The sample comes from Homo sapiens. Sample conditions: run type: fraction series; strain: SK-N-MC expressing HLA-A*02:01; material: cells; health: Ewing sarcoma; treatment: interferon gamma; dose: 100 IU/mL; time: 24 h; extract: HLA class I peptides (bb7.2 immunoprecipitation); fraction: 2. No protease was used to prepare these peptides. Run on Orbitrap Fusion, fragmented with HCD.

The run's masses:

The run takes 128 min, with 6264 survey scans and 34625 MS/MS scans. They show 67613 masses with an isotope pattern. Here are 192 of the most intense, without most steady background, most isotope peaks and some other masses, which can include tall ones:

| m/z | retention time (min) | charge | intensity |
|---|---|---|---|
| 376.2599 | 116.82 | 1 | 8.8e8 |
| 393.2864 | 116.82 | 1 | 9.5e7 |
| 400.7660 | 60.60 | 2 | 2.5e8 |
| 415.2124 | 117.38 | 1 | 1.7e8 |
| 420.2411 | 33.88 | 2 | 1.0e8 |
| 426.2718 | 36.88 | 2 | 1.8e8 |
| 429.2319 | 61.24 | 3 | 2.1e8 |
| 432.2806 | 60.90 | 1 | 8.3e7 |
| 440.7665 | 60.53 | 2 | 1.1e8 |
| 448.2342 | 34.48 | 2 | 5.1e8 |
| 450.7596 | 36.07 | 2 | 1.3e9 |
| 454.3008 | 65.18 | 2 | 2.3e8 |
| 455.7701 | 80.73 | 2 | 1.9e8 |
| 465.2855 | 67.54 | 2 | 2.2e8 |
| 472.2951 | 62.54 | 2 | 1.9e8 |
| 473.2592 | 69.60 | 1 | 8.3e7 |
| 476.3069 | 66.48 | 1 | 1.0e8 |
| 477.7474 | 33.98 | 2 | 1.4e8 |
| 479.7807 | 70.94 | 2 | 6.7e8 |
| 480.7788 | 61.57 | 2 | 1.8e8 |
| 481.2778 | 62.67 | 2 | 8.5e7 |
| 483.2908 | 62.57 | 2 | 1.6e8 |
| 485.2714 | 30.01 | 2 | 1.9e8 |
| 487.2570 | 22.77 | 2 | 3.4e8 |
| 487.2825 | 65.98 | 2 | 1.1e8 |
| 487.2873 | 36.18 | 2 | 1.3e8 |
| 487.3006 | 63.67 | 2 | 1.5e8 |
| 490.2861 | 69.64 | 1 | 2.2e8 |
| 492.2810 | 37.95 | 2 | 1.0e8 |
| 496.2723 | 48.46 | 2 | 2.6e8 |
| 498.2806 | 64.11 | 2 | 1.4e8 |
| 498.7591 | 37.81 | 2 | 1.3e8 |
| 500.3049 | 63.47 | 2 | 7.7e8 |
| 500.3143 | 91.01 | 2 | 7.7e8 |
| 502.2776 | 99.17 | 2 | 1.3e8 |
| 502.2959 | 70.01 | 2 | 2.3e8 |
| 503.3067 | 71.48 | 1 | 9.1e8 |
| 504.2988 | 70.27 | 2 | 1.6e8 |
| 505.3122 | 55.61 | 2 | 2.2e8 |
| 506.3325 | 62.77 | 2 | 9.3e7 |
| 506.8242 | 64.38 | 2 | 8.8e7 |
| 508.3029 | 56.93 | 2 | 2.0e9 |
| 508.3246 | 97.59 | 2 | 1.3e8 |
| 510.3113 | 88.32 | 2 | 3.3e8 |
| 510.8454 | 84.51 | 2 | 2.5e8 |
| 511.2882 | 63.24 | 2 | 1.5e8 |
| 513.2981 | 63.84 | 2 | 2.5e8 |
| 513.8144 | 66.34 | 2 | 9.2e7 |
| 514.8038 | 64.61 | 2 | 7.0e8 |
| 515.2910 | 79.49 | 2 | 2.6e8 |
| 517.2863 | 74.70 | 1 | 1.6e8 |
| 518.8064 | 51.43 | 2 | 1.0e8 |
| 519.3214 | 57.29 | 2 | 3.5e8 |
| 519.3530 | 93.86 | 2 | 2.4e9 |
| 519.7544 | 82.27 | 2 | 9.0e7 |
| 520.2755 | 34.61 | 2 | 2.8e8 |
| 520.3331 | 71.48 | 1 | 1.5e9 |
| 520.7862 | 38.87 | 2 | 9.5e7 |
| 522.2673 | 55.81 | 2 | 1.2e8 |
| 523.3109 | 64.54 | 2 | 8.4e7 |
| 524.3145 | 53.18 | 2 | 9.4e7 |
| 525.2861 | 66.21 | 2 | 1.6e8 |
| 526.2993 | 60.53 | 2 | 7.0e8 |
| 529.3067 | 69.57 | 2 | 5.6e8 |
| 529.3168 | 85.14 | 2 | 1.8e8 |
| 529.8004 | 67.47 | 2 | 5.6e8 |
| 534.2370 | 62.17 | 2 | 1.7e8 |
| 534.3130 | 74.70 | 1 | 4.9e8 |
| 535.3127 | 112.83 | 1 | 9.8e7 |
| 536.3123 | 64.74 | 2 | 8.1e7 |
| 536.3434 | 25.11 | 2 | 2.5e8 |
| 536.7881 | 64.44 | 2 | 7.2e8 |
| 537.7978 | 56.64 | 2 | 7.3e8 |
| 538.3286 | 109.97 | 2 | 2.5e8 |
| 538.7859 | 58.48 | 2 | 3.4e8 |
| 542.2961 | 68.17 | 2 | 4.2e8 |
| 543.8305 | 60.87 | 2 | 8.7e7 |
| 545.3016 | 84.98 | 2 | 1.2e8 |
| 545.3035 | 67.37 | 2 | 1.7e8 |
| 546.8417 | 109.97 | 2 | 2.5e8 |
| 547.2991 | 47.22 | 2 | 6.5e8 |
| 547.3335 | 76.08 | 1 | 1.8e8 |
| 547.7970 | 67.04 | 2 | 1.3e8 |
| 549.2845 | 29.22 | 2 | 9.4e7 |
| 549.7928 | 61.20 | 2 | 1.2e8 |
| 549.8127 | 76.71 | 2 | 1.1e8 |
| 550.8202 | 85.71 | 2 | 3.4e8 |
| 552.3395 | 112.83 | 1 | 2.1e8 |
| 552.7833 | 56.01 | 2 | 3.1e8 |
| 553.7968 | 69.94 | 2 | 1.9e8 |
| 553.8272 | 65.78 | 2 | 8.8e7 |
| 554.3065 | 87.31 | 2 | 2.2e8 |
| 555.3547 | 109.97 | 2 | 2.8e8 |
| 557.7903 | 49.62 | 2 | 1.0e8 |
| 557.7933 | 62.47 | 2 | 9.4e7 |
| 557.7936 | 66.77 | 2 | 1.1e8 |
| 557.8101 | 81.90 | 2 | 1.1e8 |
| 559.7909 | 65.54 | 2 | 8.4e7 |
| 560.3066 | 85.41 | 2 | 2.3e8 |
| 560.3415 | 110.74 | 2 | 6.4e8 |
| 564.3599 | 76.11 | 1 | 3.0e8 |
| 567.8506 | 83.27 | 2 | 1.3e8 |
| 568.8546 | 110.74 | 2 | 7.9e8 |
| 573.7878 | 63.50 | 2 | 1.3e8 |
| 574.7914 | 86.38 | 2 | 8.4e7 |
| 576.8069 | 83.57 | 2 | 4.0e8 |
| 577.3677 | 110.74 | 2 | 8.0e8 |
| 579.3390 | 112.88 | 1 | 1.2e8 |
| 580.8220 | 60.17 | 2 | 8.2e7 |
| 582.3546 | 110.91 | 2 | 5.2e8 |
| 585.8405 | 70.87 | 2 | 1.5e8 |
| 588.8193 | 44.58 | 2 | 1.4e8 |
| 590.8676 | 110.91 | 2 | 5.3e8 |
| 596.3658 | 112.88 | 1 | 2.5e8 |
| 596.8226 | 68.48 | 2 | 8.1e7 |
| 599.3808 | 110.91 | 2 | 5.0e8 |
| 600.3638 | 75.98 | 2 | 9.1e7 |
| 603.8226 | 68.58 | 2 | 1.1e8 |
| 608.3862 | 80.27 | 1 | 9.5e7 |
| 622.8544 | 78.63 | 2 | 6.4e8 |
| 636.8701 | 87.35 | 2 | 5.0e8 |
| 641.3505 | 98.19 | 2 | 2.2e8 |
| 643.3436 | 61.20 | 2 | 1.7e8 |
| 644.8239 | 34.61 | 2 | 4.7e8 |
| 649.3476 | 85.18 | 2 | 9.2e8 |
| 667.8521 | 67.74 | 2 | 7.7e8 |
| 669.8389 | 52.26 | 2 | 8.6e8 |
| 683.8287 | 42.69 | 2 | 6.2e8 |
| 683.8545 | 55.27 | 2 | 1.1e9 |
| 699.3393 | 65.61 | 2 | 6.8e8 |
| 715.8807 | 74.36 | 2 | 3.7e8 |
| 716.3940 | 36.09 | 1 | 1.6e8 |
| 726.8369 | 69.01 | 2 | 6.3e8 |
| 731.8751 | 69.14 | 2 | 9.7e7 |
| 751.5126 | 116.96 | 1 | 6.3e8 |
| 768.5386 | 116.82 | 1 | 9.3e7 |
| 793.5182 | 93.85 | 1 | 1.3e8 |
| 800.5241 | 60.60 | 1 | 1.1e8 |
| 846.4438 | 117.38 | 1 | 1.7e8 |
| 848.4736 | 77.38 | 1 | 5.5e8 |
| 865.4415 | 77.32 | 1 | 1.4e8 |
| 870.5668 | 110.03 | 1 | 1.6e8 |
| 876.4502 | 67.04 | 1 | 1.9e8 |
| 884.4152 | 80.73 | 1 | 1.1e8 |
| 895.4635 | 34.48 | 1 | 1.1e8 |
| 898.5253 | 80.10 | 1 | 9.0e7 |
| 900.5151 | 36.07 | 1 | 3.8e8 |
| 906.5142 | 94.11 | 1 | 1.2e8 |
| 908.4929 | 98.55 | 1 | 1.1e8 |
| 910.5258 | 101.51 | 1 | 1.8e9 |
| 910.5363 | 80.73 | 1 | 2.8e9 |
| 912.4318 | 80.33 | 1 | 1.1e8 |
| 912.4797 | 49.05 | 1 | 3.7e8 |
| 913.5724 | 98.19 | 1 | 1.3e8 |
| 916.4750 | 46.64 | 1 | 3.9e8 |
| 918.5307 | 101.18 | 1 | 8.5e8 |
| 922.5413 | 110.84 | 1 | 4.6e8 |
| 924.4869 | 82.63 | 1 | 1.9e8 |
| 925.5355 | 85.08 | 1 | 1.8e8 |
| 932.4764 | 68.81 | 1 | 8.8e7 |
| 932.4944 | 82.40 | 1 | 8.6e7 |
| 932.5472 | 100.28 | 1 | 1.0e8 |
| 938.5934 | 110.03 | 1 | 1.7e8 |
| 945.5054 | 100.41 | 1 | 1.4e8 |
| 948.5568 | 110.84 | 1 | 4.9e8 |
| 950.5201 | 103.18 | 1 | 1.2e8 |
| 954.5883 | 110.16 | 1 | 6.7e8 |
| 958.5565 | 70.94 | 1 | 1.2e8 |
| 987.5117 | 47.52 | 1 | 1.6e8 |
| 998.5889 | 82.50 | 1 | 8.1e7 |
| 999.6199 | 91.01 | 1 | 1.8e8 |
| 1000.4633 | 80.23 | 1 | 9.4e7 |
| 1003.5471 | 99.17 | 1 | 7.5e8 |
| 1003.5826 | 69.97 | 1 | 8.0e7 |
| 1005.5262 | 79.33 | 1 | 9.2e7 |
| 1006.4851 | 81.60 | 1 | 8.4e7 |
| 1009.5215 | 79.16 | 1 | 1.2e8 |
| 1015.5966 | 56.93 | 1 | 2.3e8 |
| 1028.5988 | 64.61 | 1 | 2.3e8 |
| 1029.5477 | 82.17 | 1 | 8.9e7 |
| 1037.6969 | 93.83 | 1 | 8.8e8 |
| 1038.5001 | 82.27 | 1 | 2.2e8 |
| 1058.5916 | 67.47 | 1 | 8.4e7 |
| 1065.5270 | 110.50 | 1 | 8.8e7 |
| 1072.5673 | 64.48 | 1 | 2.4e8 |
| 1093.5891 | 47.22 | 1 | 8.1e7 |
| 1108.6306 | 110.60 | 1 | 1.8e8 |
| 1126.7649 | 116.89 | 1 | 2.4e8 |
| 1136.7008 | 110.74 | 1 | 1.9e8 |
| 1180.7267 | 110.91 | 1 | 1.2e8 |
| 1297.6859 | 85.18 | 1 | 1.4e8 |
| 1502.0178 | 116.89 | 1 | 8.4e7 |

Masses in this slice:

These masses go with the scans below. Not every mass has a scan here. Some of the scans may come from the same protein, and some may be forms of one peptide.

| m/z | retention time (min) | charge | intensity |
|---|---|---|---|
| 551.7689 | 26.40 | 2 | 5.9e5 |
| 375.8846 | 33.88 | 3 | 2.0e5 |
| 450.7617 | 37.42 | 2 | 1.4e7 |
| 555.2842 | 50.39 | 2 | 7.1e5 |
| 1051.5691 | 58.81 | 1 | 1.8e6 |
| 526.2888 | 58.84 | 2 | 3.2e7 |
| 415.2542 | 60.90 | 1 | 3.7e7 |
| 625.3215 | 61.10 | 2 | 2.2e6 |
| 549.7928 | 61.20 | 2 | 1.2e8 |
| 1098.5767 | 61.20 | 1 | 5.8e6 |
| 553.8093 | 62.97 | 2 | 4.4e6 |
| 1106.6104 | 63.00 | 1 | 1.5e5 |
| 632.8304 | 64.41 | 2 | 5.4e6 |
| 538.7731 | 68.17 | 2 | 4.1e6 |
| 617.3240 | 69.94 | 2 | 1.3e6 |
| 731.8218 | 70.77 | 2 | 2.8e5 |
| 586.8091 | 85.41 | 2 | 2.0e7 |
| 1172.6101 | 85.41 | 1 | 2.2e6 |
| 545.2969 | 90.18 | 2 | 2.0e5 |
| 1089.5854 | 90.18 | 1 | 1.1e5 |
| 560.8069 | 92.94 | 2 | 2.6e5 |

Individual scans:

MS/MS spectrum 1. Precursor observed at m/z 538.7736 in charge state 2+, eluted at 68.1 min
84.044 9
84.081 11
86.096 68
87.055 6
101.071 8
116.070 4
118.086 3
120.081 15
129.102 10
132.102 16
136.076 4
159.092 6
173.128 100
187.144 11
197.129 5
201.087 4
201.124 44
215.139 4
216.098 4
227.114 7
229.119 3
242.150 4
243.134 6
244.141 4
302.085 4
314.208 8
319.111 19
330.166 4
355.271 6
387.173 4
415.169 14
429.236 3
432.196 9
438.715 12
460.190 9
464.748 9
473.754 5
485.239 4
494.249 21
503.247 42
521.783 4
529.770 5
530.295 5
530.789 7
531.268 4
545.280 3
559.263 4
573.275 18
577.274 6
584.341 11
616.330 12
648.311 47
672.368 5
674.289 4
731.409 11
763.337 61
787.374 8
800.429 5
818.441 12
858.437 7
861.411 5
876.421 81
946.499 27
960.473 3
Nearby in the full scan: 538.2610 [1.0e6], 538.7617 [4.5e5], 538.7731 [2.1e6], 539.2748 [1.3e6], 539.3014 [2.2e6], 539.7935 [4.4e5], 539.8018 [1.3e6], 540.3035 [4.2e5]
Ranked matches:
1) SLLDSRWEA [0.99]
Protein: Dystonin (DST, Q03001)
Labelled peaks:
84.044 9 Imm-E-H2O
84.081 11 ?
86.096 68 Imm-L/I
87.055 6 ?
101.071 8 ?
116.070 4 ?
118.086 3 ?
120.081 15 ?
129.102 10 ?
132.102 16 ?
136.076 4 ?
159.092 6 Imm-W
173.128 100 a2
187.144 11 ?
197.129 5 ?
201.087 4 y2-H2O
201.124 44 b2
215.139 4 ?
216.098 4 ?
227.114 7 ?
229.119 3 int(LD)
242.150 4 ?
243.134 6 ?
244.141 4 int(SR)
302.085 4 ?
314.208 8 b3
319.111 19 ?
330.166 4 ?
355.271 6 ?
387.173 4 ?
415.169 14 ?
429.236 3 b4
432.196 9 ?
438.715 12 y7(2+)
460.190 9 ?
464.748 9 ?
473.754 5 ?
485.239 4 b8-H2O(2+)
494.249 21 b8(2+)
503.247 42 ?
521.783 4 ?
529.770 5 precursor-H2O(2+)
530.295 5 ?
530.789 7 ?
531.268 4 ?
545.280 3 ?
559.263 4 int(SRWE)
573.275 18 ?
577.274 6 ?
584.341 11 ?
616.330 12 ?
648.311 47 y5
672.368 5 b6
674.289 4 ?
731.409 11 ?
763.337 61 y6
787.374 8 ?
800.429 5 ?
818.441 12 ?
858.437 7 ?
861.411 5 ?
876.421 81 y7
946.499 27 ?
960.473 3 ?
Probably co-isolated: KLINDFSQI (2+, m/z 539.30): y1 132.102, b3 355.271, b5 584.341, b6 731.409, b7 818.441, b8 946.499

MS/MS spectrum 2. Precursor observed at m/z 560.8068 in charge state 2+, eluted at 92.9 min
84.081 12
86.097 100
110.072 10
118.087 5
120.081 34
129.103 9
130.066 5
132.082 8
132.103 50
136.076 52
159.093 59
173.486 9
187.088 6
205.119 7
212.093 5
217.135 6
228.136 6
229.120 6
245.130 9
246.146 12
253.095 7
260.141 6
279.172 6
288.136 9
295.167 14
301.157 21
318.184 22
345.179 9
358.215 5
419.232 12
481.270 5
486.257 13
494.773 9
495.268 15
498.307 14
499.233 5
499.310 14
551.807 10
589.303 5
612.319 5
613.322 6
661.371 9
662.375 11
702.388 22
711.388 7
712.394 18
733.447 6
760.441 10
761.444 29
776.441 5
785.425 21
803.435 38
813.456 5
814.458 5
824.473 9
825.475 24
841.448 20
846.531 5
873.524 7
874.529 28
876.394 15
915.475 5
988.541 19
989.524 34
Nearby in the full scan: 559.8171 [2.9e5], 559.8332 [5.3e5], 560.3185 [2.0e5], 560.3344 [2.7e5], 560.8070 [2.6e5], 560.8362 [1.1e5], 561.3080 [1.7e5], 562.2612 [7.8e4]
Ranked matches:
1) KSEPFLTWL [0.99]
Protein: WW domain-containing transcription regulator protein 1 (WWTR1, Q9GZV5)
Labelled peaks:
84.081 12 Imm-K-NH3
86.097 100 Imm-L/I
110.072 10 ?
118.087 5 ?
120.081 34 Imm-F
129.103 9 ?
130.066 5 ?
132.082 8 ?
132.103 50 y1
136.076 52 ?
159.093 59 Imm-W
173.486 9 ?
187.088 6 ?
205.119 7 ?
212.093 5 ?
217.135 6 int(PF-CO)
228.136 6 ?
229.120 6 ?
245.130 9 int(PF)
246.146 12 ?
253.095 7 ?
260.141 6 int(TW-CO)
279.172 6 ?
288.136 9 int(TW)
295.167 14 ?
301.157 21 ?
318.184 22 y2
345.179 9 b3
358.215 5 int(PFL)
419.232 12 y3
481.270 5 ?
486.257 13 b8-H2O(2+)
494.773 9 ?
495.268 15 ?
498.307 14 ?
499.233 5 ?
499.310 14 ?
551.807 10 precursor-H2O(2+)
589.303 5 b5
612.319 5 ?
613.322 6 ?
661.371 9 y5-H2O
662.375 11 ?
702.388 22 b6
711.388 7 ?
712.394 18 ?
733.447 6 ?
760.441 10 ?
761.444 29 ?
776.441 5 y6
785.425 21 b7-H2O
803.435 38 b7
813.456 5 ?
814.458 5 ?
824.473 9 ?
825.475 24 ?
841.448 20 ?
846.531 5 ?
873.524 7 ?
874.529 28 ?
876.394 15 ?
915.475 5 ?
988.541 19 ?
989.524 34 b8
Probably co-isolated: FVHDLVLYL (2+, m/z 559.82): y2 295.167, b4 499.233, b5 612.319, b6 711.388, b7 824.473

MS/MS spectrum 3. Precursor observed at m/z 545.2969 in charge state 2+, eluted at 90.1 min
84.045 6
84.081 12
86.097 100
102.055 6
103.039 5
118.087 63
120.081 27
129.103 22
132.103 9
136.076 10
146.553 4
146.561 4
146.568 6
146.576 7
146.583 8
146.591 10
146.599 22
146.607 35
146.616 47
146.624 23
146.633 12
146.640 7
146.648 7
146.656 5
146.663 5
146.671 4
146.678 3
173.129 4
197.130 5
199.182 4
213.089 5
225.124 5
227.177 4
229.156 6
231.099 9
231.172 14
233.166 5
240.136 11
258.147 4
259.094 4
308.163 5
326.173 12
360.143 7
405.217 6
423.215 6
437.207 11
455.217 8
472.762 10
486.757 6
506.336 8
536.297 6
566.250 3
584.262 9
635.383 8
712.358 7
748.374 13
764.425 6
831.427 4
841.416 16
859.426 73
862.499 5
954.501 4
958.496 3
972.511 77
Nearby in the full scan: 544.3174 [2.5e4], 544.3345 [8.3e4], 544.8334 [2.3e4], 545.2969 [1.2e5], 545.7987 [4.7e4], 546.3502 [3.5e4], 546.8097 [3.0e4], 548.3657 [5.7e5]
Ranked matches:
1) [-17.0265]-QLTEEKFIV [0.99]
Protein: 26S proteasome regulatory subunit 10B (PSMC6, P62333)
Labelled peaks:
84.045 6 a1
84.081 12 Imm-K-NH3
86.097 100 Imm-L/I
102.055 6 Imm-E
103.039 5 ?
118.087 63 y1
120.081 27 Imm-F
129.103 22 ?
132.103 9 ?
136.076 10 ?
146.553 4 ?
146.561 4 ?
146.568 6 ?
146.576 7 ?
146.583 8 ?
146.591 10 ?
146.599 22 ?
146.607 35 ?
146.616 47 ?
146.624 23 ?
146.633 12 ?
146.640 7 ?
146.648 7 ?
146.656 5 ?
146.663 5 ?
146.671 4 ?
146.678 3 ?
173.129 4 ?
197.130 5 a2
199.182 4 ?
213.089 5 int(TE-H2O)
225.124 5 b2
227.177 4 ?
229.156 6 ?
231.099 9 int(TE)
231.172 14 y2
233.166 5 ?
240.136 11 int(EK-H2O)
258.147 4 int(EK)
259.094 4 int(EE)
308.163 5 b3-H2O
326.173 12 b3
360.143 7 int(TEE)
405.217 6 int(EKF)
423.215 6 ?
437.207 11 b4-H2O
455.217 8 b4
472.762 10 ?
486.757 6 b8(2+)
506.336 8 y4
536.297 6 precursor-H2O(2+)
566.250 3 b5-H2O
584.262 9 b5
635.383 8 y5
712.358 7 b6
748.374 13 ?
764.425 6 y6
831.427 4 a7
841.416 16 b7-H2O
859.426 73 b7
862.499 5 ?
954.501 4 b8-H2O
958.496 3 ?
972.511 77 b8

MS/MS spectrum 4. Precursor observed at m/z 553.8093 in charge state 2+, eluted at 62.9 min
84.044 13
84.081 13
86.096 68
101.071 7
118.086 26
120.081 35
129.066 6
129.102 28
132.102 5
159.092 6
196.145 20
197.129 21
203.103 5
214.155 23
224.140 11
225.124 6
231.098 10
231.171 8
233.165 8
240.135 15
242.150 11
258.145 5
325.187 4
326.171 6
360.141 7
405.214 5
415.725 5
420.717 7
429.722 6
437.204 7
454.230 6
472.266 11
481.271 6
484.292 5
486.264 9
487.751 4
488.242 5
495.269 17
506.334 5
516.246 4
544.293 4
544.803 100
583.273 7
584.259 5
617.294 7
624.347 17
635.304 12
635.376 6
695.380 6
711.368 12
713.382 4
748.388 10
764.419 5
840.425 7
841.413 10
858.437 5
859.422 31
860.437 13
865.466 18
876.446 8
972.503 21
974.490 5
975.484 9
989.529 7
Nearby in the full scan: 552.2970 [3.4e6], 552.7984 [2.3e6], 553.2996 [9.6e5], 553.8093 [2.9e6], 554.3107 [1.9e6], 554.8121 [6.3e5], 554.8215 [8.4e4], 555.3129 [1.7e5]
Relative to scan 3, the neutral mass is about 17.02 Da heavier. The peaks in common include scan 3's y1, y2, y4, y5 and y6. Moved by the same mass, divided by the ion's charge: that scan's b2 to 242.150, b7 to 876.446, b8 to 989.529, b8(2+) to 495.269.
Ranked matches:
1) QLTEEKFIV [0.99]
Protein: 26S proteasome regulatory subunit 10B (PSMC6, P62333)
Labelled peaks:
84.044 13 Imm-E-H2O
84.081 13 Imm-K-NH3
86.096 68 Imm-L/I
101.071 7 a1
118.086 26 y1
120.081 35 Imm-F
129.066 6 ?
129.102 28 ?
132.102 5 ?
159.092 6 ?
196.145 20 ?
197.129 21 ?
203.103 5 int(TE-CO)
214.155 23 a2
224.140 11 b2-H2O
225.124 6 b2-NH3
231.098 10 int(TE)
231.171 8 y2
233.165 8 ?
240.135 15 int(EK-H2O)
242.150 11 b2
258.145 5 int(EK)
325.187 4 b3-H2O
326.171 6 b3-NH3
360.141 7 int(TEE)
405.214 5 int(EKF)
415.725 5 ?
420.717 7 ?
429.722 6 b7-H2O(2+)
437.204 7 ?
454.230 6 b4-H2O
472.266 11 ?
481.271 6 ?
484.292 5 ?
486.264 9 b8-H2O(2+)
487.751 4 ?
488.242 5 ?
495.269 17 b8(2+)
506.334 5 y4
516.246 4 ?
544.293 4 ?
544.803 100 precursor-H2O(2+)
583.273 7 b5-H2O
584.259 5 b5-NH3
617.294 7 ?
624.347 17 ?
635.304 12 ?
635.376 6 y5
695.380 6 ?
711.368 12 b6-H2O
713.382 4 ?
748.388 10 ?
764.419 5 y6
840.425 7 ?
841.413 10 ?
858.437 5 b7-H2O
859.422 31 b7-NH3
860.437 13 ?
865.466 18 y7
876.446 8 b7
972.503 21 b8-NH3
974.490 5 ?
975.484 9 ?
989.529 7 b8

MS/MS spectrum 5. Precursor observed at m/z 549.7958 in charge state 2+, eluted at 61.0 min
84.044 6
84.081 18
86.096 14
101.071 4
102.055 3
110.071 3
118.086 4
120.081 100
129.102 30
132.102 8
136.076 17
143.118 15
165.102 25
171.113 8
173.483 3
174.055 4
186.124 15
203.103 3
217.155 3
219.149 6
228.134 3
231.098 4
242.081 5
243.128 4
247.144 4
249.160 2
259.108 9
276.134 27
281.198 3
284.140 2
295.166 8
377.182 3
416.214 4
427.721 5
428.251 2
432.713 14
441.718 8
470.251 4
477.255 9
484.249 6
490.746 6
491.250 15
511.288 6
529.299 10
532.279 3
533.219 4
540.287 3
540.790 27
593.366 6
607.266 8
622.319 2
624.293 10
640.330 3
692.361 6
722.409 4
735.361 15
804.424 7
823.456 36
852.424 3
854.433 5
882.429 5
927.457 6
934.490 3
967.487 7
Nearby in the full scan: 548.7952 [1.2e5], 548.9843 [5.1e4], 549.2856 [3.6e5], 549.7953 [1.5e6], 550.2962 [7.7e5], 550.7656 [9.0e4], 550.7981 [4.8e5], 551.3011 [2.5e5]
Ranked matches:
1) FQTEGKLYL [0.99]
Protein: Ribosomal protein S6 kinase alpha-3 (RPS6KA3, P51812) (or a close relative)
Labelled peaks:
84.044 6 Imm-E-H2O
84.081 18 Imm-K-NH3
86.096 14 Imm-L/I
101.071 4 Imm-Q
102.055 3 Imm-E
110.071 3 ?
118.086 4 ?
120.081 100 Imm-F
129.102 30 ?
132.102 8 y1
136.076 17 Imm-Y
143.118 15 ?
165.102 25 ?
171.113 8 ?
173.483 3 ?
174.055 4 ?
186.124 15 int(GK)
203.103 3 int(TE-CO)
217.155 3 ?
219.149 6 ?
228.134 3 ?
231.098 4 int(TE)
242.081 5 ?
243.128 4 ?
247.144 4 ?
249.160 2 ?
259.108 9 b2-NH3
276.134 27 b2
281.198 3 ?
284.140 2 ?
295.166 8 y2
377.182 3 b3
416.214 4 int(TEGK)
427.721 5 ?
428.251 2 int(EGKL)
432.713 14 ?
441.718 8 ?
470.251 4 ?
477.255 9 ?
484.249 6 b8(2+)
490.746 6 ?
491.250 15 ?
511.288 6 ?
529.299 10 ?
532.279 3 ?
533.219 4 ?
540.287 3 ?
540.790 27 precursor-H2O(2+)
593.366 6 y5
607.266 8 ?
622.319 2 ?
624.293 10 ?
640.330 3 ?
692.361 6 ?
722.409 4 y6
735.361 15 ?
804.424 7 b7
823.456 36 y7
852.424 3 ?
854.433 5 ?
882.429 5 ?
927.457 6 ?
934.490 3 y8-NH3
967.487 7 b8

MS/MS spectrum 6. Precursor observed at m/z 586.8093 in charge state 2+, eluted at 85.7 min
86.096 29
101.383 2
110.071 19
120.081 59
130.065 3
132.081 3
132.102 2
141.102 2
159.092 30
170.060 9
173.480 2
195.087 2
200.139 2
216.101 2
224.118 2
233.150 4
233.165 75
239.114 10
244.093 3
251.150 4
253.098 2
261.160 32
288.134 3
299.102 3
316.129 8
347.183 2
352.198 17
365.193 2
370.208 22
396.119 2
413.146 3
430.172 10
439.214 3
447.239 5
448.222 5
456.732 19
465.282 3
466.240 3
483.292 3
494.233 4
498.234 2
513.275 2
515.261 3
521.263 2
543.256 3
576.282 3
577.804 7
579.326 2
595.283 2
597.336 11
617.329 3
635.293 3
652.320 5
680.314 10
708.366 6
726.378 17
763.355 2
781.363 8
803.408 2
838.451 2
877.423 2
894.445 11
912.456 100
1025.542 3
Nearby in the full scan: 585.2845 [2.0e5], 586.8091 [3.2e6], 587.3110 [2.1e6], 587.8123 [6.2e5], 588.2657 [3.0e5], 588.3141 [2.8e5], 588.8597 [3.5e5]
Ranked matches:
1) FIWENIHTL [0.99]
Protein: Dystonin (DST, Q03001)
Labelled peaks:
86.096 29 Imm-L/I
101.383 2 ?
110.071 19 Imm-H
120.081 59 Imm-F
130.065 3 ?
132.081 3 ?
132.102 2 y1
141.102 2 ?
159.092 30 Imm-W
170.060 9 ?
173.480 2 ?
195.087 2 ?
200.139 2 ?
216.101 2 ?
224.118 2 ?
233.150 4 y2
233.165 75 a2
239.114 10 int(HT)
244.093 3 int(EN)
251.150 4 int(IH)
253.098 2 ?
261.160 32 b2
288.134 3 int(WE-CO)
299.102 3 ?
316.129 8 int(WE)
347.183 2 ?
352.198 17 y3-H2O
365.193 2 int(NIH)
370.208 22 y3
396.119 2 ?
413.146 3 ?
430.172 10 int(WEN)
439.214 3 ?
447.239 5 b3
448.222 5 y7-NH3(2+)
456.732 19 y7(2+)
465.282 3 y4-H2O
466.240 3 int(NIHT)
483.292 3 y4
494.233 4 int(ENIH)
498.234 2 ?
513.275 2 y8(2+)
515.261 3 ?
521.263 2 b8(2+)
543.256 3 int(IWEN)
576.282 3 b4
577.804 7 precursor-H2O(2+)
579.326 2 y5-H2O
595.283 2 ?
597.336 11 y5
617.329 3 ?
635.293 3 ?
652.320 5 ?
680.314 10 ?
708.366 6 y6-H2O
726.378 17 y6
763.355 2 ?
781.363 8 ?
803.408 2 b6
838.451 2 ?
877.423 2 ?
894.445 11 y7-H2O
912.456 100 y7
1025.542 3 y8

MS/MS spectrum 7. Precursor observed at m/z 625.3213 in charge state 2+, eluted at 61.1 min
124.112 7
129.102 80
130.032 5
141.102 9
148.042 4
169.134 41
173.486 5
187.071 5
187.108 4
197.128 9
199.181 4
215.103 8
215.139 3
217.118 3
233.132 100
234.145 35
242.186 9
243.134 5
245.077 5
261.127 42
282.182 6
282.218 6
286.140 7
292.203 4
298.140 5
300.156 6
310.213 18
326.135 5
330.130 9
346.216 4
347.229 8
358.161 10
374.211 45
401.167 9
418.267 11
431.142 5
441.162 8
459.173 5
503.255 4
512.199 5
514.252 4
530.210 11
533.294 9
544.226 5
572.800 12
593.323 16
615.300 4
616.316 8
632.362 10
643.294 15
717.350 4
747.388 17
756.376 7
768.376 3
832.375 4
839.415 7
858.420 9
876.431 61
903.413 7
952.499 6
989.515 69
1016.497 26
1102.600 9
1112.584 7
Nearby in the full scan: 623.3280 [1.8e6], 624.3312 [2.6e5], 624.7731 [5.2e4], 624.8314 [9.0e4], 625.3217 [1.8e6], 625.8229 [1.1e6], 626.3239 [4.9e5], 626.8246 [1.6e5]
Ranked matches:
1) M[+15.9949]LIEDVDALKS [0.99]
Protein: RNA-binding protein 27 (RBM27, Q9P2N5)
Labelled peaks:
124.112 7 ?
129.102 80 ?
130.032 5 ?
141.102 9 ?
148.042 4 ?
169.134 41 ?
173.486 5 ?
187.071 5 int(DA)
187.108 4 int(DV-CO)
197.128 9 b2-CH4SO
199.181 4 ?
215.103 8 int(DV)
215.139 3 int(IE-CO)
217.118 3 y2-NH3
233.132 100 a2
234.145 35 y2
242.186 9 int(LK)
243.134 5 int(IE)
245.077 5 int(ED)
261.127 42 b2
282.182 6 ?
282.218 6 ?
286.140 7 int(VDA)
292.203 4 ?
298.140 5 ?
300.156 6 int(DAL)
310.213 18 b3-CH4SO
326.135 5 ?
330.130 9 int(DVD)
346.216 4 a3
347.229 8 y3
358.161 10 int(IED)
374.211 45 b3
401.167 9 int(DVDA)
418.267 11 y4
431.142 5 ?
441.162 8 ?
459.173 5 int(EDVD)
503.255 4 b4
512.199 5 ?
514.252 4 ?
530.210 11 ?
533.294 9 y5
544.226 5 ?
572.800 12 b10(2+)
593.323 16 precursor-CH4SO(2+)
615.300 4 ?
616.316 8 precursor-H2O(2+)
632.362 10 y6
643.294 15 ?
717.350 4 b6
747.388 17 y7
756.376 7 ?
768.376 3 b7-CH4SO
832.375 4 b7
839.415 7 b8-CH4SO
858.420 9 y8-H2O
876.431 61 y8
903.413 7 b8
952.499 6 b9-CH4SO
989.515 69 y9
1016.497 26 b9
1102.600 9 y10
1112.584 7 ?

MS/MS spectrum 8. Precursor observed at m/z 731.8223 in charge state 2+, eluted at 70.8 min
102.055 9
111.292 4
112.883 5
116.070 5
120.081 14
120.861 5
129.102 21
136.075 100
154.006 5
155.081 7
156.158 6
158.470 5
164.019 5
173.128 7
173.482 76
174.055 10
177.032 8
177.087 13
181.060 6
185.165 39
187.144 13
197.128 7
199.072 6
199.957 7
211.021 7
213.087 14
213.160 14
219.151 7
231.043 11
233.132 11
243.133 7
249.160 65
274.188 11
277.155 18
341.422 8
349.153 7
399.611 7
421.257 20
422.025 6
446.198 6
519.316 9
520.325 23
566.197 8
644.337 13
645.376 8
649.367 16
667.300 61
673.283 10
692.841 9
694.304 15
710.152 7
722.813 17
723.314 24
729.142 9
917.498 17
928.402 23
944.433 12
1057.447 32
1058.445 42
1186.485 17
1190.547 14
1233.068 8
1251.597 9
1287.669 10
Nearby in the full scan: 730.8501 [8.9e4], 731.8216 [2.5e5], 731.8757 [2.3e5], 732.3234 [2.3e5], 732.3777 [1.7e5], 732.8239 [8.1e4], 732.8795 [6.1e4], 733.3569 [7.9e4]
Ranked matches: no confident match

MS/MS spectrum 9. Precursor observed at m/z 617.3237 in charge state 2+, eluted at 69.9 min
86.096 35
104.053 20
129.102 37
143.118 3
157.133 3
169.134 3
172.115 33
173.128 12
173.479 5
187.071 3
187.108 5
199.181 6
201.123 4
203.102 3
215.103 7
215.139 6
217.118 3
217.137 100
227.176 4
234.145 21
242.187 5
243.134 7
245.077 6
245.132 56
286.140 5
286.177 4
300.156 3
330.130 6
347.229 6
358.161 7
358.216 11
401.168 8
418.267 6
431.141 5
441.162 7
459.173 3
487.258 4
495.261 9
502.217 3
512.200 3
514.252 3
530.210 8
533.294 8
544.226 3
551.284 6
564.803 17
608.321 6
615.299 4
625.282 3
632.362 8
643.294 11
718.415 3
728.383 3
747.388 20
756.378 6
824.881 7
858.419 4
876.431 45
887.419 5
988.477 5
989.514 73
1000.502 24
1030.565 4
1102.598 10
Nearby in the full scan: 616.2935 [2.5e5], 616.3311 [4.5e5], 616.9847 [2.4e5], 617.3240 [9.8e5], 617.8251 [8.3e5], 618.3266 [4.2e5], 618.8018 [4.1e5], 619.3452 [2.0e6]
Against scan 7, the neutral mass is about 16.00 Da lighter. The peaks in common include scan 7's y3, y4, y5, y6, y7, y8, y9 and y10. Moved by the same mass: that scan's b2 to 245.132, b3 to 358.216, b4 to 487.258, b8 to 887.419, b9 to 1000.502.
Ranked matches:
1) MLIEDVDALKS [0.99]
Protein: RNA-binding protein 27 (RBM27, Q9P2N5)
Labelled peaks:
86.096 35 Imm-L/I
104.053 20 Imm-M
129.102 37 ?
143.118 3 ?
157.133 3 ?
169.134 3 ?
172.115 33 ?
173.128 12 ?
173.479 5 ?
187.071 3 int(DA)
187.108 5 int(DV-CO)
199.181 6 int(LI-CO)
201.123 4 ?
203.102 3 ?
215.103 7 int(DV)
215.139 6 int(IE-CO)
217.118 3 y2-NH3
217.137 100 a2
227.176 4 int(LI)
234.145 21 y2
242.187 5 int(LK)
243.134 7 int(IE)
245.077 6 int(ED)
245.132 56 b2
286.140 5 int(VDA)
286.177 4 ?
300.156 3 int(DAL)
330.130 6 int(DVD)
347.229 6 y3
358.161 7 int(IED)
358.216 11 b3
401.168 8 int(DVDA)
418.267 6 y4
431.141 5 ?
441.162 7 ?
459.173 3 int(EDVD)
487.258 4 b4
495.261 9 y9(2+)
502.217 3 ?
512.200 3 ?
514.252 3 ?
530.210 8 ?
533.294 8 y5
544.226 3 ?
551.284 6 ?
564.803 17 b10(2+)
608.321 6 precursor-H2O(2+)
615.299 4 ?
625.282 3 ?
632.362 8 y6
643.294 11 ?
718.415 3 ?
728.383 3 ?
747.388 20 y7
756.378 6 ?
824.881 7 ?
858.419 4 y8-H2O
876.431 45 y8
887.419 5 b8
988.477 5 ?
989.514 73 y9
1000.502 24 b9
1030.565 4 ?
1102.598 10 y10

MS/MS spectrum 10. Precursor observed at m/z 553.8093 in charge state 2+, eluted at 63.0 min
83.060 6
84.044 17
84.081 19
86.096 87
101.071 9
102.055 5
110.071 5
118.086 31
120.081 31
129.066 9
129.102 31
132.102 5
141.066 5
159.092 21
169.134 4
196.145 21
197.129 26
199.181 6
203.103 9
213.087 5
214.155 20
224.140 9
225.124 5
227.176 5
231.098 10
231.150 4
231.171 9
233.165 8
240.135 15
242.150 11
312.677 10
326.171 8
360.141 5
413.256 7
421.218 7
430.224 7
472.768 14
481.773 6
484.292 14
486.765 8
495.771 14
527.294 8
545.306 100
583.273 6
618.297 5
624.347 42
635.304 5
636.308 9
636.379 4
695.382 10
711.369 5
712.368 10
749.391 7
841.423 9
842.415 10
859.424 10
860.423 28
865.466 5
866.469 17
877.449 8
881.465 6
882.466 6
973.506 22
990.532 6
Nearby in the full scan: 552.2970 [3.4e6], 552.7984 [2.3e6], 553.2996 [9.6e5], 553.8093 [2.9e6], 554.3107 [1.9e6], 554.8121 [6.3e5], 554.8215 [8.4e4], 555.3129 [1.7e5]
Same precursor as scan 4 and at about the same time. The peaks in common include scan 4's b2, y1, y2 and y7.
Ranked matches:
1) QLTEEKFIV [0.90]
Protein: 26S proteasome regulatory subunit 10B (PSMC6, P62333)
Labelled peaks:
83.060 6 ?
84.044 17 Imm-E-H2O
84.081 19 Imm-K-NH3
86.096 87 Imm-L/I
101.071 9 a1
102.055 5 Imm-E
110.071 5 ?
118.086 31 y1
120.081 31 Imm-F
129.066 9 ?
129.102 31 ?
132.102 5 ?
141.066 5 ?
159.092 21 ?
169.134 4 ?
196.145 21 ?
197.129 26 ?
199.181 6 ?
203.103 9 int(TE-CO)
213.087 5 int(TE-H2O)
214.155 20 a2
224.140 9 b2-H2O
225.124 5 b2-NH3
227.176 5 ?
231.098 10 int(TE)
231.150 4 ?
231.171 9 y2
233.165 8 ?
240.135 15 ?
242.150 11 b2
312.677 10 ?
326.171 8 b3-NH3
360.141 5 int(TEE)
413.256 7 ?
421.218 7 ?
430.224 7 ?
472.768 14 ?
481.773 6 ?
484.292 14 ?
486.765 8 b8-NH3(2+)
495.771 14 ?
527.294 8 ?
545.306 100 precursor-NH3(2+)
583.273 6 b5-H2O
618.297 5 ?
624.347 42 ?
635.304 5 ?
636.308 9 ?
636.379 4 ?
695.382 10 ?
711.369 5 b6-H2O
712.368 10 ?
749.391 7 ?
841.423 9 ?
842.415 10 ?
859.424 10 b7-NH3
860.423 28 ?
865.466 5 y7
866.469 17 ?
877.449 8 ?
881.465 6 ?
882.466 6 ?
973.506 22 ?
990.532 6 ?
Probably co-isolated: LLWAPPPSRA (2+, m/z 554.32): b2 227.176, b3 413.256, b4 484.292, y5 527.294, y6 624.347, y7 695.382, y8 881.465

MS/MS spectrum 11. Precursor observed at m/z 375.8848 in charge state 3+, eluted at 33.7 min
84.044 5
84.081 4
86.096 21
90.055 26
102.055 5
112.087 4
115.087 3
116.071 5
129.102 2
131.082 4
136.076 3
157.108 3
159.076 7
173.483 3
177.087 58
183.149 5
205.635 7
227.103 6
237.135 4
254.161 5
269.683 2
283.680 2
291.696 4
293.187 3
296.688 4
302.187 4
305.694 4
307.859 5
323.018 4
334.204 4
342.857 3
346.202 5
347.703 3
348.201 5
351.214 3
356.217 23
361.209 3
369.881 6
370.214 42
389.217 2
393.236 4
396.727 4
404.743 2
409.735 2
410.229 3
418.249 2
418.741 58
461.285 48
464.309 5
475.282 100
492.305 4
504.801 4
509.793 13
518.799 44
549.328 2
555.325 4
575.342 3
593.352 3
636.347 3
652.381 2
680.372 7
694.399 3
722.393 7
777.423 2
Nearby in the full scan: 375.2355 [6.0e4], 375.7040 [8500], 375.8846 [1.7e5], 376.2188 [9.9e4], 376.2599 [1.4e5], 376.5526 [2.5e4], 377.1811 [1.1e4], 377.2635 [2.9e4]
Ranked matches:
1) RPRVTEPISA [0.98]
Protein: Apolipoprotein L1 (APOL1, O14791)
Labelled peaks:
84.044 5 Imm-E-H2O
84.081 4 ?
86.096 21 Imm-L/I
90.055 26 y1
102.055 5 Imm-E
112.087 4 Imm-R-NH3
115.087 3 ?
116.071 5 ?
129.102 2 ?
131.082 4 ?
136.076 3 ?
157.108 3 ?
159.076 7 y2-H2O
173.483 3 ?
177.087 58 y2
183.149 5 ?
205.635 7 b3(2+)
227.103 6 int(EP)
237.135 4 b2-NH3
254.161 5 b2
269.683 2 ?
283.680 2 ?
291.696 4 ?
293.187 3 ?
296.688 4 b5-H2O(2+)
302.187 4 ?
305.694 4 b5(2+)
307.859 5 ?
323.018 4 ?
334.204 4 ?
342.857 3 ?
346.202 5 ?
347.703 3 ?
348.201 5 ?
351.214 3 ?
356.217 23 ?
361.209 3 b6-H2O(2+)
369.881 6 precursor-H2O(3+)
370.214 42 b6(2+)
389.217 2 ?
393.236 4 b3-NH3
396.727 4 ?
404.743 2 ?
409.735 2 b7-H2O(2+)
410.229 3 b7-NH3(2+)
418.249 2 ?
418.741 58 b7(2+)
461.285 48 ?
464.309 5 ?
475.282 100 b8(2+)
492.305 4 b4-NH3
504.801 4 ?
509.793 13 b9-H2O(2+)
518.799 44 b9(2+)
549.328 2 ?
555.325 4 ?
575.342 3 ?
593.352 3 b5-NH3
636.347 3 ?
652.381 2 ?
680.372 7 int(PRVTEP)
694.399 3 ?
722.393 7 b6-NH3
777.423 2 ?

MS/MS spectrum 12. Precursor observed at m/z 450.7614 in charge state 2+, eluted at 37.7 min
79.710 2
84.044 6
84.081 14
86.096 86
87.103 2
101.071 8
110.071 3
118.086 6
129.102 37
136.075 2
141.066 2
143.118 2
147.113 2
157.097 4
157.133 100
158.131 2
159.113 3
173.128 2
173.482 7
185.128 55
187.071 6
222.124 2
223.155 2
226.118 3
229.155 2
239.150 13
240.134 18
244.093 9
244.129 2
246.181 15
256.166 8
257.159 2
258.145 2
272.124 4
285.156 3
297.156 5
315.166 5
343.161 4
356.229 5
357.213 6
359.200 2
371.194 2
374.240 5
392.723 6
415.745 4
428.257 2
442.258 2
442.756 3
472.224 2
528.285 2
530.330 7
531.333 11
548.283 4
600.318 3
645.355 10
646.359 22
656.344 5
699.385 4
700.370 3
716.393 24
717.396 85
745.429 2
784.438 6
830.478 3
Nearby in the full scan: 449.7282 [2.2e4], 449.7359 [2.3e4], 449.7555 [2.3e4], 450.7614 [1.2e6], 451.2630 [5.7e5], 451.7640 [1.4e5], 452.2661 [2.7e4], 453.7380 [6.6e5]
Ranked matches:
1) ALADGVQKV [0.99]
Protein: Apolipoprotein L1 (APOL1, O14791)
Labelled peaks:
79.710 2 ?
84.044 6 Imm-Q-NH3
84.081 14 Imm-K-NH3
86.096 86 Imm-L/I
87.103 2 ?
101.071 8 Imm-Q
110.071 3 ?
118.086 6 y1
129.102 37 int(GV-CO)
136.075 2 ?
141.066 2 ?
143.118 2 ?
147.113 2 ?
157.097 4 int(GV)
157.133 100 a2
158.131 2 ?
159.113 3 ?
173.128 2 ?
173.482 7 ?
185.128 55 b2
187.071 6 int(AD)
222.124 2 ?
223.155 2 ?
226.118 3 ?
229.155 2 y2-NH3
239.150 13 ?
240.134 18 ?
244.093 9 int(ADG)
244.129 2 ?
246.181 15 y2
256.166 8 b3
257.159 2 int(QK)
258.145 2 ?
272.124 4 int(DGV)
285.156 3 int(GVQ)
297.156 5 ?
315.166 5 ?
343.161 4 int(ADGV)
356.229 5 y3-H2O
357.213 6 y3-NH3
359.200 2 ?
371.194 2 b4
374.240 5 y3
392.723 6 ?
415.745 4 ?
428.257 2 ?
442.258 2 ?
442.756 3 ?
472.224 2 ?
528.285 2 ?
530.330 7 y5
531.333 11 ?
548.283 4 ?
600.318 3 ?
645.355 10 y6
646.359 22 ?
656.344 5 ?
699.385 4 ?
700.370 3 ?
716.393 24 y7
717.396 85 ?
745.429 2 ?
784.438 6 ?
830.478 3 ?

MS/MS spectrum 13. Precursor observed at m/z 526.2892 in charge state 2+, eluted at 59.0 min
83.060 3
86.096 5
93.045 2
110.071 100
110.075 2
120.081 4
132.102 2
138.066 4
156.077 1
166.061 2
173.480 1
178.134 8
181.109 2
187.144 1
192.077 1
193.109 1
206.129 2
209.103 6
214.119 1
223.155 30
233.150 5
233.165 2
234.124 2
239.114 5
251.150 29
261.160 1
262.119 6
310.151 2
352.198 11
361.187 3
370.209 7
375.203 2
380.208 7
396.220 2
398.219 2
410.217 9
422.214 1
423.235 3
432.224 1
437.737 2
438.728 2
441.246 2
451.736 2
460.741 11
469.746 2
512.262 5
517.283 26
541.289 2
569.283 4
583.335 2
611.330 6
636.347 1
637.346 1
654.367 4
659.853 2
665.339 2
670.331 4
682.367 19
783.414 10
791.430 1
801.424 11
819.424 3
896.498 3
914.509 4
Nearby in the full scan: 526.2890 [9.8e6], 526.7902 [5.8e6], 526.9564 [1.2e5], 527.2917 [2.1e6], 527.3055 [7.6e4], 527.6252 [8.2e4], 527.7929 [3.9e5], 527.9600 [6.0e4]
Ranked matches:
1) HLFNVAHTL [0.99]
Protein: Multifunctional protein CAD (CAD, P27708)
Labelled peaks:
83.060 3 ?
86.096 5 Imm-L/I
93.045 2 ?
110.071 100 Imm-H
110.075 2 ?
120.081 4 Imm-F
132.102 2 y1
138.066 4 ?
156.077 1 ?
166.061 2 ?
173.480 1 ?
178.134 8 ?
181.109 2 int(AH-CO)
187.144 1 ?
192.077 1 ?
193.109 1 ?
206.129 2 ?
209.103 6 int(AH)
214.119 1 int(NV)
223.155 30 a2
233.150 5 y2
233.165 2 int(LF-CO)
234.124 2 int(FN-CO)
239.114 5 int(HT)
251.150 29 b2
261.160 1 int(LF)
262.119 6 int(FN)
310.151 2 int(AHT)
352.198 11 y3-H2O
361.187 3 int(FNV)
370.209 7 y3
375.203 2 int(LFN)
380.208 7 b3-H2O
396.220 2 ?
398.219 2 b3
410.217 9 b7(2+)
422.214 1 int(NVAH)
423.235 3 y4-H2O
432.224 1 int(FNVA)
437.737 2 ?
438.728 2 ?
441.246 2 y4
451.736 2 b8-H2O(2+)
460.741 11 b8(2+)
469.746 2 ?
512.262 5 b4
517.283 26 precursor-H2O(2+)
541.289 2 ?
569.283 4 ?
583.335 2 a5
611.330 6 b5
636.347 1 y6-H2O
637.346 1 ?
654.367 4 ?
659.853 2 ?
665.339 2 b6-NH3
670.331 4 ?
682.367 19 b6
783.414 10 y7-H2O
791.430 1 a7
801.424 11 y7
819.424 3 b7
896.498 3 y8-H2O
914.509 4 y8

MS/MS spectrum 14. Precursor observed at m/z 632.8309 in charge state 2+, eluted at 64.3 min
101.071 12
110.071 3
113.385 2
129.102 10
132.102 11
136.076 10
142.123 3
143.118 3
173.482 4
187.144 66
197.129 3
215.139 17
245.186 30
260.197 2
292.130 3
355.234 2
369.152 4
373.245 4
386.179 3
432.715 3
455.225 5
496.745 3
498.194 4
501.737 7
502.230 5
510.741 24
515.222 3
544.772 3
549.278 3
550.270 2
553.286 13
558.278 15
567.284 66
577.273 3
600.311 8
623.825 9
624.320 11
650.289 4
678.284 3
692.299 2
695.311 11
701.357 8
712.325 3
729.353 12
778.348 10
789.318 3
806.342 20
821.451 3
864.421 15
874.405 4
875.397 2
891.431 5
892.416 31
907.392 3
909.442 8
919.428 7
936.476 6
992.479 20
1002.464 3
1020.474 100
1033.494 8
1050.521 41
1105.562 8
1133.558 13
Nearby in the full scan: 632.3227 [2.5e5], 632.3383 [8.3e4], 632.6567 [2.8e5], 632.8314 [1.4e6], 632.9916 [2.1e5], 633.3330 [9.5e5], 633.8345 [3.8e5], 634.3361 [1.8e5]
Ranked matches:
1) TLNDREYQLL [0.99]
Protein: Multifunctional protein CAD (CAD, P27708)
Labelled peaks:
101.071 12 Imm-Q
110.071 3 ?
113.385 2 ?
129.102 10 ?
132.102 11 y1
136.076 10 Imm-Y
142.123 3 ?
143.118 3 ?
173.482 4 ?
187.144 66 a2
197.129 3 b2-H2O
215.139 17 b2
245.186 30 y2
260.197 2 ?
292.130 3 int(YQ)
355.234 2 y3-H2O
369.152 4 ?
373.245 4 y3
386.179 3 int(NDR)
432.715 3 ?
455.225 5 ?
496.745 3 ?
498.194 4 ?
501.737 7 b8-H2O(2+)
502.230 5 b8-NH3(2+)
510.741 24 b8(2+)
515.222 3 int(NDRE)
544.772 3 ?
549.278 3 ?
550.270 2 ?
553.286 13 ?
558.278 15 b9-H2O(2+)
567.284 66 b9(2+)
577.273 3 int(REYQ)
600.311 8 b5
623.825 9 precursor-H2O(2+)
624.320 11 precursor-NH3(2+)
650.289 4 ?
678.284 3 ?
692.299 2 ?
695.311 11 ?
701.357 8 a6
712.325 3 b6-NH3
729.353 12 b6
778.348 10 ?
789.318 3 ?
806.342 20 ?
821.451 3 y6
864.421 15 a7
874.405 4 b7-H2O
875.397 2 b7-NH3
891.431 5 ?
892.416 31 b7
907.392 3 ?
909.442 8 ?
919.428 7 ?
936.476 6 y7
992.479 20 a8
1002.464 3 b8-H2O
1020.474 100 b8
1033.494 8 y8-NH3
1050.521 41 y8
1105.562 8 a9
1133.558 13 b9

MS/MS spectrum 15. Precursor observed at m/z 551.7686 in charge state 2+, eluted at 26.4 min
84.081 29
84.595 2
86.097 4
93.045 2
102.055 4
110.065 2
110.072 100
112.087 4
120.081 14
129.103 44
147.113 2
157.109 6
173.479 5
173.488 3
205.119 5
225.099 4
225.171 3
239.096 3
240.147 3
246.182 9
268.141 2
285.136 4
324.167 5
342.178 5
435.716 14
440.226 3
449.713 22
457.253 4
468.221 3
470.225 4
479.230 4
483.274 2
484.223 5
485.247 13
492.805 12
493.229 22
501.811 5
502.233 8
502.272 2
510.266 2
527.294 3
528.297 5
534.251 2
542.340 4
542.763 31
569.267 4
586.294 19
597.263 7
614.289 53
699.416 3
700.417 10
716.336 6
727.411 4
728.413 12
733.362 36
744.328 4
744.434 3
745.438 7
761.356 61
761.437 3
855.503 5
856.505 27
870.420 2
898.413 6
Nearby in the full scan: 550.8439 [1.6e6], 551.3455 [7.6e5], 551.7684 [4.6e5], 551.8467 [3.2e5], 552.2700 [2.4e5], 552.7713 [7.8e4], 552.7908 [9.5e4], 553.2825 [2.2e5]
Ranked matches:
1) RQAEEFHSV [0.99]
Protein: Dystonin (DST, Q03001)
Labelled peaks:
84.081 29 ?
84.595 2 ?
86.097 4 ?
93.045 2 ?
102.055 4 Imm-E
110.065 2 ?
110.072 100 Imm-H
112.087 4 Imm-R-NH3
120.081 14 Imm-F
129.103 44 ?
147.113 2 ?
157.109 6 ?
173.479 5 ?
173.488 3 ?
205.119 5 y2
225.099 4 int(HS)
225.171 3 ?
239.096 3 ?
240.147 3 ?
246.182 9 ?
268.141 2 b2-NH3
285.136 4 int(FH)
324.167 5 y3-H2O
342.178 5 y3
435.716 14 ?
440.226 3 ?
449.713 22 b7(2+)
457.253 4 a4
468.221 3 b4-NH3
470.225 4 ?
479.230 4 ?
483.274 2 ?
484.223 5 b8-H2O(2+)
485.247 13 b4
492.805 12 ?
493.229 22 b8(2+)
501.811 5 ?
502.233 8 ?
502.272 2 ?
510.266 2 ?
527.294 3 ?
528.297 5 ?
534.251 2 ?
542.340 4 ?
542.763 31 precursor-H2O(2+)
569.267 4 ?
586.294 19 a5
597.263 7 b5-NH3
614.289 53 b5
699.416 3 ?
700.417 10 ?
716.336 6 ?
727.411 4 ?
728.413 12 ?
733.362 36 a6
744.328 4 b6-NH3
744.434 3 ?
745.438 7 ?
761.356 61 b6
761.437 3 ?
855.503 5 ?
856.505 27 ?
870.420 2 a7
898.413 6 b7

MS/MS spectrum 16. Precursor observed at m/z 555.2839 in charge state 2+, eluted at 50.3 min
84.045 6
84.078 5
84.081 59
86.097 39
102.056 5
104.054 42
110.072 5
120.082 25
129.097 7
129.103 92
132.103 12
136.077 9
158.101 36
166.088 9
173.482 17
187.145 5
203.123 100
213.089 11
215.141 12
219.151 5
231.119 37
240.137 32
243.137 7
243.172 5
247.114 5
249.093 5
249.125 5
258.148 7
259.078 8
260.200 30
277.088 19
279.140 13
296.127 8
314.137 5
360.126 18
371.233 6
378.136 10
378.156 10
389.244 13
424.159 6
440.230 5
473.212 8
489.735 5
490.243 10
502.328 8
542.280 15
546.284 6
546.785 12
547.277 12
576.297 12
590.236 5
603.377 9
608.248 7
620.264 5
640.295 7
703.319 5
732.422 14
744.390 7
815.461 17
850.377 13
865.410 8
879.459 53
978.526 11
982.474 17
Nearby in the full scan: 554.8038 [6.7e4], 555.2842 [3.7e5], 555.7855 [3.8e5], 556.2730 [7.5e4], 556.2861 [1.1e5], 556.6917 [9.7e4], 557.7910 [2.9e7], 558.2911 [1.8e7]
Ranked matches:
1) MVM[+15.9949]ETIEKI [0.99]
Protein: Splicing factor 3B subunit 1 (SF3B1, O75533)
Labelled peaks:
84.045 6 Imm-E-H2O
84.078 5 ?
84.081 59 Imm-K-NH3
86.097 39 Imm-L/I
102.056 5 Imm-E
104.054 42 Imm-M
110.072 5 ?
120.082 25 ?
129.097 7 ?
129.103 92 ?
132.103 12 y1
136.077 9 ?
158.101 36 ?
166.088 9 ?
173.482 17 ?
187.145 5 int(TI-CO)
203.123 100 a2
213.089 11 ?
215.141 12 int(TI)
219.151 5 ?
231.119 37 b2
240.137 32 int(EK-H2O)
243.137 7 int(IE)
243.172 5 y2-NH3
247.114 5 int(VM[+15.9949])
249.093 5 int(M[+15.9949]E-CO)
249.125 5 ?
258.148 7 int(EK)
259.078 8 int(M[+15.9949]E-H2O)
260.200 30 y2
277.088 19 int(M[+15.9949]E)
279.140 13 ?
296.127 8 ?
314.137 5 ?
360.126 18 int(M[+15.9949]ET-H2O)
371.233 6 y3-H2O
378.136 10 int(M[+15.9949]ET)
378.156 10 b3
389.244 13 y3
424.159 6 ?
440.230 5 y7(2+)
473.212 8 ?
489.735 5 b8(2+)
490.243 10 ?
502.328 8 y4
542.280 15 ?
546.284 6 precursor-H2O(2+)
546.785 12 ?
547.277 12 ?
576.297 12 ?
590.236 5 b5-H2O
603.377 9 y5
608.248 7 b5
620.264 5 ?
640.295 7 ?
703.319 5 b6-H2O
732.422 14 y6
744.390 7 ?
815.461 17 y7-CH4SO
850.377 13 b7
865.410 8 ?
879.459 53 y7
978.526 11 y8
982.474 17 ?

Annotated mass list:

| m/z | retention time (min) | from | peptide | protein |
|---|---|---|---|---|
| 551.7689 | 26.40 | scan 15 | RQAEEFHSV | DST |
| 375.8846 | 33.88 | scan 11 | RPRVTEPISA | APOL1 |
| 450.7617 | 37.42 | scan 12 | ALADGVQKV | APOL1 |
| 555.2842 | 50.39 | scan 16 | MVM[+15.9949]ETIEKI | SF3B1 |
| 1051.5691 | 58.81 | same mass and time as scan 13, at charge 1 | HLFNVAHTL | CAD |
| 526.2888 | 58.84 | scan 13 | HLFNVAHTL | CAD |
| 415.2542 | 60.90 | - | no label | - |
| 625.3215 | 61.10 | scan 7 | M[+15.9949]LIEDVDALKS | RBM27 |
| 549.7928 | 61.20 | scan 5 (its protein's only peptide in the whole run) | FQTEGKLYL | RPS6KA3 (or a close relative) (rests on one peptide) |
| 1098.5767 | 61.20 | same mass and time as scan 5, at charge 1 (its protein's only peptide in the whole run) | FQTEGKLYL | RPS6KA3 (or a close relative) (rests on one peptide) |
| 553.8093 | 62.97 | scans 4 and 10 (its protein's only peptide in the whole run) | QLTEEKFIV | PSMC6 (rests on one peptide) |
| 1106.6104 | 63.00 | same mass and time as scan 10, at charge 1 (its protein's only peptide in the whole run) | QLTEEKFIV | PSMC6 (rests on one peptide) |
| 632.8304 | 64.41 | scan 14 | TLNDREYQLL | CAD |
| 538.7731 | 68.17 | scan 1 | SLLDSRWEA | DST |
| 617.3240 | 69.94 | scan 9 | MLIEDVDALKS | RBM27 |
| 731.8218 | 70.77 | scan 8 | no label | - |
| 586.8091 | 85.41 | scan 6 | FIWENIHTL | DST |
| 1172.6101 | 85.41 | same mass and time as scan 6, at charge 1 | FIWENIHTL | DST |
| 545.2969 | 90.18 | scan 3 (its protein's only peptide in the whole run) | [-17.0265]-QLTEEKFIV | PSMC6 (rests on one peptide) |
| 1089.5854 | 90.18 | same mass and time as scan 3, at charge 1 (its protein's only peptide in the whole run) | [-17.0265]-QLTEEKFIV | PSMC6 (rests on one peptide) |
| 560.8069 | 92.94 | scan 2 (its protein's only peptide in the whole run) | KSEPFLTWL | WWTR1 (rests on one peptide) |

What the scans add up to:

- Scans 1, 6 and 15: 3 peptides of Dystonin (DST, Q03001). These scans cover residues 5476-5484, 6137-6145 and 6922-6930 of its 7570 residues.
- Scans 11 and 12: 2 peptides of Apolipoprotein L1 (APOL1, O14791). These scans cover residues 160-168 and 303-312 of its 398 residues.
- Scans 13 and 14: 2 peptides of Multifunctional protein CAD (CAD, P27708). These scans cover residues 639-648 and 1939-1947 of its 2225 residues.